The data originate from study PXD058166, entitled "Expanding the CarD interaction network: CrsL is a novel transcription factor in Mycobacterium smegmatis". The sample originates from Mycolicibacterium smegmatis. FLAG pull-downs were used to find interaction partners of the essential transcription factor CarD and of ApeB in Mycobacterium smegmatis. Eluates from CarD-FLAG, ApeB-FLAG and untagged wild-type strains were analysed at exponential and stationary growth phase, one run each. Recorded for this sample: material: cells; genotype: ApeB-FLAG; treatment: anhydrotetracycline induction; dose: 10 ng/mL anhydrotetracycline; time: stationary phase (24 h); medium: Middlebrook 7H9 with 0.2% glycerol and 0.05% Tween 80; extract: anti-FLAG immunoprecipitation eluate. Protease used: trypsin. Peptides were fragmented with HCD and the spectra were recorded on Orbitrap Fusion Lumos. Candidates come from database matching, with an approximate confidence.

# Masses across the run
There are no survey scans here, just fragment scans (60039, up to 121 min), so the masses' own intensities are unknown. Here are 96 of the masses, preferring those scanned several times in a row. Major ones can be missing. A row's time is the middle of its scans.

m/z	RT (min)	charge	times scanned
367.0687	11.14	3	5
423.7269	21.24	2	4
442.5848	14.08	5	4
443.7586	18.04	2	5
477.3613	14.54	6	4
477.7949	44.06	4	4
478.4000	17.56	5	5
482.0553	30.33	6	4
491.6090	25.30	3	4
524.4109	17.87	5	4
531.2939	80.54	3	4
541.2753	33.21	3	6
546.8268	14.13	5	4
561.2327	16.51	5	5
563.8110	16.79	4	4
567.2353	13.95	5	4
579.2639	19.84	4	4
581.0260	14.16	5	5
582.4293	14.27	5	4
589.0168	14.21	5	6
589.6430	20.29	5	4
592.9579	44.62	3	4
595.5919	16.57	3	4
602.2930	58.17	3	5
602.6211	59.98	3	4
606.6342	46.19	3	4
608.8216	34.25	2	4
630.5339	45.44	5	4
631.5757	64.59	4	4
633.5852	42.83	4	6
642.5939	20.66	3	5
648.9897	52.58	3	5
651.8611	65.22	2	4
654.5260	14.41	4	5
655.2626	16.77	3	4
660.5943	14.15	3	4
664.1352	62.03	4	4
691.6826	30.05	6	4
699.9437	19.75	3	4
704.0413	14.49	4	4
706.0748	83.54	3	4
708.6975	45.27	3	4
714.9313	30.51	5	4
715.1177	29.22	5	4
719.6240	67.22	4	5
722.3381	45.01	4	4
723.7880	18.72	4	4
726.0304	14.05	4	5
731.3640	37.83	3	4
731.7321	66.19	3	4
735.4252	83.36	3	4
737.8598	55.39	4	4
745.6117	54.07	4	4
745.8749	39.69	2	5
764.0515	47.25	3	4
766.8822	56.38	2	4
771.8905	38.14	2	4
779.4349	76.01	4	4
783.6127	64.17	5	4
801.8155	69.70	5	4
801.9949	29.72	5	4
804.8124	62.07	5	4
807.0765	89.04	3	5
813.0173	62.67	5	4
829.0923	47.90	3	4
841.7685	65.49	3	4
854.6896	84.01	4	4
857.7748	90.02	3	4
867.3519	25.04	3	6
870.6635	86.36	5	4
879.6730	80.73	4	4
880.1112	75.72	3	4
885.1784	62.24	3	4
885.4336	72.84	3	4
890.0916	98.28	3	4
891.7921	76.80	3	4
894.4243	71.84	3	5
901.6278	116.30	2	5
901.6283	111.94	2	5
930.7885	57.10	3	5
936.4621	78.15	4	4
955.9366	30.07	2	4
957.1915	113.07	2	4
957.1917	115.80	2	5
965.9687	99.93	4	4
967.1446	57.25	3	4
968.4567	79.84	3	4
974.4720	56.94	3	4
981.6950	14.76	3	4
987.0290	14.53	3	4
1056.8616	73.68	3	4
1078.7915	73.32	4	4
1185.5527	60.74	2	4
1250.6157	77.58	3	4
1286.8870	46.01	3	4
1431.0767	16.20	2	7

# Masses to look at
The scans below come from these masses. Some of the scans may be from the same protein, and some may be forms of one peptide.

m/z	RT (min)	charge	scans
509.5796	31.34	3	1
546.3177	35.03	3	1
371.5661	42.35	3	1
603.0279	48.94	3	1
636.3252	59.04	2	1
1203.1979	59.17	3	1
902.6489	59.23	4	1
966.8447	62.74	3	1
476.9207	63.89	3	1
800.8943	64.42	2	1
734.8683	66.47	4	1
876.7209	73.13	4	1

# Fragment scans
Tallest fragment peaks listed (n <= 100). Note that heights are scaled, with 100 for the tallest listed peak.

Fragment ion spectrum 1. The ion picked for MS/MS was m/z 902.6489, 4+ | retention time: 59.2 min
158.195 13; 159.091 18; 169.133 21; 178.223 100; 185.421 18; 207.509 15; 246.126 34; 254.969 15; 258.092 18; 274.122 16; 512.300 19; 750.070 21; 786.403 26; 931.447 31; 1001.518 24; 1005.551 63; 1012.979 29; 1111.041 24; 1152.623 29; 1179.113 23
What each peak is: y10 1005.551, a2 246.126, y17++ 931.447, y11 1152.623, y18++ 1012.979, y20++ 1111.041, W immonium 159.091, internal C[Carbamidomethyl]P 258.092, b2 274.122
Candidate: C[Carbamidomethyl]ILC[Carbamidomethyl]AC[Carbamidomethyl]C[Carbamidomethyl]TTSC[Carbamidomethyl]PVYWSEGSYFGPAAIVNAHR
Certainty: tentative, 60%

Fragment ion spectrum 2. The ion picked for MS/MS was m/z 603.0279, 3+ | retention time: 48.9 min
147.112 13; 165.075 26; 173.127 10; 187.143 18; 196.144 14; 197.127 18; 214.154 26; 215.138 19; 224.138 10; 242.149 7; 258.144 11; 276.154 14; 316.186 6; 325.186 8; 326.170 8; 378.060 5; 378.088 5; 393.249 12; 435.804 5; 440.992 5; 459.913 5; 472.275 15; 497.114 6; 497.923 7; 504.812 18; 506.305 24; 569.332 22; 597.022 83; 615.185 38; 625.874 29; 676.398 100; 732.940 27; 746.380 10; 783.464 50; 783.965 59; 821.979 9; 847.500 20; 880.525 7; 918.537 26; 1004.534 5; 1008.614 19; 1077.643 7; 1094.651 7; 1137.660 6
What each peak is: y12++ 676.398, precursor-H2O+++ 597.022, y14++ iso1 783.965, y14++ 783.464, y11++ 625.874, y13++ 732.940, a2 214.154, y10++ 569.332, internal LT 215.138, y9 1008.614, y9++ 504.812, internal LT-CO 187.143, internal PV 197.127, y4 472.275, y2 276.154, y1 147.112, y2-H2O 258.144, b2-H2O 224.138, b15-H2O++ 821.979, b3-H2O 325.186, b3-NH3 326.170, b2 242.149, y10 1137.660, internal TIT 316.186
Candidate: QLTITIEPIRGLPVEK
Certainty: confident, 99%

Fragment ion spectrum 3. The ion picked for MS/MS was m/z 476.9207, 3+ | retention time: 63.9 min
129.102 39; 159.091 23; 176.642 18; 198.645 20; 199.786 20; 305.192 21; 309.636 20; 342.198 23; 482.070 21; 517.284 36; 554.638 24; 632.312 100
What each peak is: y5 632.312, y4 517.284, b3 342.198, W immonium 159.091
Candidate: LDILNEVDGVWR
Certainty: fairly confident, 90%

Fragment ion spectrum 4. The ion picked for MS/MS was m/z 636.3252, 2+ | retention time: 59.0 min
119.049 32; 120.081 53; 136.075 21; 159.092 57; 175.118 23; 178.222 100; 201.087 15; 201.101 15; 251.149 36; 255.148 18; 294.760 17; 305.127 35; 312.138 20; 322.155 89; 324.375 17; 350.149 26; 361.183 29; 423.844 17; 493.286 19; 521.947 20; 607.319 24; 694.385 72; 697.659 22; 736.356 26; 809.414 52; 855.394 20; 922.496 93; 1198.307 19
What each peak is: y8 922.496, a2 322.155, y6 694.385, W immonium 159.092, F immonium 120.081, y7 809.414, b2 350.149, y1 175.118, Y immonium 136.075
Candidate: WYLDGTLTFR
Certainty: fairly confident, 85%

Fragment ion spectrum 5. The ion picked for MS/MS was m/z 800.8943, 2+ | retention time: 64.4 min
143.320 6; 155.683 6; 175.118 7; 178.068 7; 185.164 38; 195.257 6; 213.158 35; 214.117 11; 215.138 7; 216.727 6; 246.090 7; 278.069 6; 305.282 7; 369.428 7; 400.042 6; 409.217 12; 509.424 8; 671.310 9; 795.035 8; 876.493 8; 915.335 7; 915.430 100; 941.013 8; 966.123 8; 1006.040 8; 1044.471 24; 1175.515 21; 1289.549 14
What each peak is: y7 915.430, a2 185.164, b2 213.158, y8 1044.471, y9 1175.515, y10 1289.549, y3 409.217, internal VN 214.117, y5 671.310, internal NM 246.090, y1 175.118
Candidate: LVVNMEPFFDAYR
Certainty: confident, 99%

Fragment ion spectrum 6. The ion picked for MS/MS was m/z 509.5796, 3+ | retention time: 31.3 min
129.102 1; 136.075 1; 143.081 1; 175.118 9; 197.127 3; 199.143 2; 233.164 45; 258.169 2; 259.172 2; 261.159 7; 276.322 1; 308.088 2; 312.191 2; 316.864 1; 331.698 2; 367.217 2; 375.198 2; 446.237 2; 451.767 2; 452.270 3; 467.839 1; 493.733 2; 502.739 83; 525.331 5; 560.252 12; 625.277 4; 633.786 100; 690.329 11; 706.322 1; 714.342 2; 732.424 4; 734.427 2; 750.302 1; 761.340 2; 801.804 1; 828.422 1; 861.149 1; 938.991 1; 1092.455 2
What each peak is: y11++ 633.786, y9++ 502.739, a2 233.164, y10++ 560.252, y12++ 690.329, y1 175.118, b2 261.159, y11-NH3++ 625.277, y3 375.198, y4 446.237, y9-H2O++ 493.733, y7 761.340, internal AA 143.081
Candidate: FIFDSRDEAAAER
Certainty: confident, 99%

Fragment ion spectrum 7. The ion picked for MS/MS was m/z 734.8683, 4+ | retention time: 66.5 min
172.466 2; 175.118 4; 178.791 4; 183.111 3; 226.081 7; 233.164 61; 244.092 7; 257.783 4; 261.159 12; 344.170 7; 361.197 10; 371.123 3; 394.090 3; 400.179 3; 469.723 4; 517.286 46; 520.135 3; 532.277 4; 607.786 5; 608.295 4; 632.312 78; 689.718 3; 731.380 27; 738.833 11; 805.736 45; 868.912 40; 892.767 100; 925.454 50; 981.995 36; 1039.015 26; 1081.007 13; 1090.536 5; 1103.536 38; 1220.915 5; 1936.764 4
What each peak is: y23+++ 892.767, y5 632.312, a2 233.164, b16++ 925.454, y4 517.286, b15++ 868.912, b19++ 1103.536, b17++ 981.995, y6 731.380, b18++ 1039.015, b2 261.159, y2 361.197, y2-NH3 344.170, internal NE-H2O 226.081, internal NE 244.092, y1 175.118
Candidate: FIFDSRDEAAAERLDILNEVDGVWR
Certainty: fairly confident, 90%

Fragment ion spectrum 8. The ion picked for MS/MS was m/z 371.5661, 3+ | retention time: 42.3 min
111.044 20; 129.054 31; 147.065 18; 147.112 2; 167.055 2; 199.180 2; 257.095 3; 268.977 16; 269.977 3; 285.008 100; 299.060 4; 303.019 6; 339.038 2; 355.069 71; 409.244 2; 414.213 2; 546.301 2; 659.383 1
What each peak is: a2 199.180, y4 546.301, y1 147.112, y3 409.244, y5 659.383
Candidate: LLNLLHYVK
Certainty: fairly confident, 90%

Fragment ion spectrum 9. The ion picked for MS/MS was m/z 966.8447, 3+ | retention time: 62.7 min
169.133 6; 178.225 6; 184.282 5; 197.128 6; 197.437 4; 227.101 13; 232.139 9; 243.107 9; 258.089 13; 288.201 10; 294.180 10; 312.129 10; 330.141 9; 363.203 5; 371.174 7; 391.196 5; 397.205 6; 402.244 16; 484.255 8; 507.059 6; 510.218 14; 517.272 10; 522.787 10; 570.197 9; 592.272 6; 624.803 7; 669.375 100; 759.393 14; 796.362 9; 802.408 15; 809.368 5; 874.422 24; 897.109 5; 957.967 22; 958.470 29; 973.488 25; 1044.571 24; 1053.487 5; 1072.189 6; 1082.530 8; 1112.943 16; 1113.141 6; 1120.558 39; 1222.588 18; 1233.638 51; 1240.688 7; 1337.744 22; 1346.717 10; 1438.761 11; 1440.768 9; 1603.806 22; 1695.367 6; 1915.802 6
What each peak is: y13++ 669.375, y10 1044.571, y13 1337.744, b12 1222.588, internal PPV 294.180, y10++ 522.787, y12 1240.688, b4 397.205
Candidate: [Acetyl]-SAPVIDKPEAGDPELPPVPEGAVMVTLK
Certainty: tentative, 60%
Probable second peptide in the scan: QNSPC[Carbamidomethyl]IIFVDEIDAVGR/2 at m/z 966.98, with y2 232.139, b2 243.107, b3 330.141, y4 402.244, y5 517.272, y7 759.393, y8 874.422, y9 973.488, y10 1120.558, y11 1233.638, y12 1346.717, y14 1603.806

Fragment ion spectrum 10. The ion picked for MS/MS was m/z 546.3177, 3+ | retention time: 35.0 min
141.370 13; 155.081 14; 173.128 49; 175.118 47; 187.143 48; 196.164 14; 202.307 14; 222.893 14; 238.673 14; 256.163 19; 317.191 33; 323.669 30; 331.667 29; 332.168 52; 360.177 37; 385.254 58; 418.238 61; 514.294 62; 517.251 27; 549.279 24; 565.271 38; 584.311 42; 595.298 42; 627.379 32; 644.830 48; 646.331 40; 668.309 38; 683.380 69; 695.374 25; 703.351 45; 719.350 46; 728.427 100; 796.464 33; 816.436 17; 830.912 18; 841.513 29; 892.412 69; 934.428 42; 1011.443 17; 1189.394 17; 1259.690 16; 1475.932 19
What each peak is: y6 728.427, y4 514.294, y3 385.254, y1 175.118, b5-NH3 565.271, y5 627.379, y7 841.513, b6 695.374
Candidate: NPNKQLTITIEPIR
Certainty: confident, 99%

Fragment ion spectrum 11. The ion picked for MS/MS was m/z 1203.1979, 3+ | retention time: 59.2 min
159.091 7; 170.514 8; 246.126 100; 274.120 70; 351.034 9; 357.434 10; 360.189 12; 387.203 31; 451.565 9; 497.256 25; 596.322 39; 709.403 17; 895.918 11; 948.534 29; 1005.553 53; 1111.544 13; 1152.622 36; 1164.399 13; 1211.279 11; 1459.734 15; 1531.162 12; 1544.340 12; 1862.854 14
What each peak is: a2 246.126, b2 274.120, y10 1005.553, y5 596.322, y11 1152.622, b3 387.203, y9 948.534, y4 497.256, y6 709.403, y14 1459.734, internal PVY 360.189, y27++ 1531.162, W immonium 159.091
Candidate: C[Carbamidomethyl]ILC[Carbamidomethyl]AC[Carbamidomethyl]C[Carbamidomethyl]TTSC[Carbamidomethyl]PVYWSEGSYFGPAAIVNAHR
Certainty: fairly confident, 90%

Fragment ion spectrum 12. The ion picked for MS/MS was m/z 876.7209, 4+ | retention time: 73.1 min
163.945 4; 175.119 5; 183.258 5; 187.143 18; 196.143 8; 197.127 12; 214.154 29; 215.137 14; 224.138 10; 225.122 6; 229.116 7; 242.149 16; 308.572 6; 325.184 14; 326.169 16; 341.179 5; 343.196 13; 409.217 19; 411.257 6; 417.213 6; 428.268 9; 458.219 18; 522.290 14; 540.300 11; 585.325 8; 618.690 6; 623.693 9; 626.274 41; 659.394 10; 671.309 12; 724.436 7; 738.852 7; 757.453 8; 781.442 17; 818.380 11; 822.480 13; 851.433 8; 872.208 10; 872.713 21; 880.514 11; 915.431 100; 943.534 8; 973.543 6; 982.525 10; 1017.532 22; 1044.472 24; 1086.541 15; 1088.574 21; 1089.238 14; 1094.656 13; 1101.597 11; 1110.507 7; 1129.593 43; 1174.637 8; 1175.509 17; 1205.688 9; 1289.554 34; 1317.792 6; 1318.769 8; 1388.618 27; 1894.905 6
Against scan 5, this peptide measures about 1903.08 Da heavier. The peaks in common include scan 5's y1, y3, y5, y7, y8, y9 and y10.
What each peak is: y7 915.431, y10 1289.554, a2 214.154, y11 1388.618, y8 1044.472, y3 409.217, internal LT-CO 187.143, y7++ 458.219, b7-H2O 781.442, y9 1175.509, b3-NH3 326.169, b2 242.149, internal LT 215.137, b3-H2O 325.184, b3 343.196, y5 671.309, internal PV 197.127, b5-NH3 540.300, y6 818.380, b12-H2O++ 659.394, b2-H2O 224.138, precursor-H2O++++ 872.208, b11-NH3 1205.688, b17-H2O++ 943.534, b14-H2O++ 757.453, b12-NH3 1318.769, internal VE 229.116, b12-H2O 1317.792, b2-NH3 225.122, y1 175.119
Candidate: QLTITIEPIRGLPVEKDLVVNMEPFFDAYR
Certainty: fairly confident, 90%

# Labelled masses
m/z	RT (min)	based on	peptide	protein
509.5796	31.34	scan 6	FIFDSRDEAAAER	sdhB
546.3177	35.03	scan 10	NPNKQLTITIEPIR	sdhB
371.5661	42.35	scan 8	LLNLLHYVK	sdhB
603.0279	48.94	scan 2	QLTITIEPIRGLPVEK	sdhB
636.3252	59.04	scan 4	WYLDGTLTFR	sdhB
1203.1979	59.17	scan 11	C[Carbamidomethyl]ILC[Carbamidomethyl]AC[Carbamidomethyl]C[Carbamidomethyl]TTSC[Carbamidomethyl]PVYWSEGSYFGPAAIVNAHR	sdhB
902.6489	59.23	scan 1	C[Carbamidomethyl]ILC[Carbamidomethyl]AC[Carbamidomethyl]C[Carbamidomethyl]TTSC[Carbamidomethyl]PVYWSEGSYFGPAAIVNAHR (uncertain)	sdhB, if the peptide is right
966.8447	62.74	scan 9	[Acetyl]-SAPVIDKPEAGDPELPPVPEGAVMVTLK (uncertain)	sdhB, if the peptide is right
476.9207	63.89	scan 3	LDILNEVDGVWR	sdhB
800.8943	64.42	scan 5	LVVNMEPFFDAYR	sdhB
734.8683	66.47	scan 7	FIFDSRDEAAAERLDILNEVDGVWR	sdhB
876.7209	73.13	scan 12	QLTITIEPIRGLPVEKDLVVNMEPFFDAYR	sdhB

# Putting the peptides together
- Scans 2, 3, 4, 5, 6, 7, 8, 10, 11 and 12: 10 peptides of succinate dehydrogenase (sdhB, I7G4J1). These scans cover residues 56-74, 108-141 and 174-229 of its 261 residues. Scans 1 and 9 may belong here too.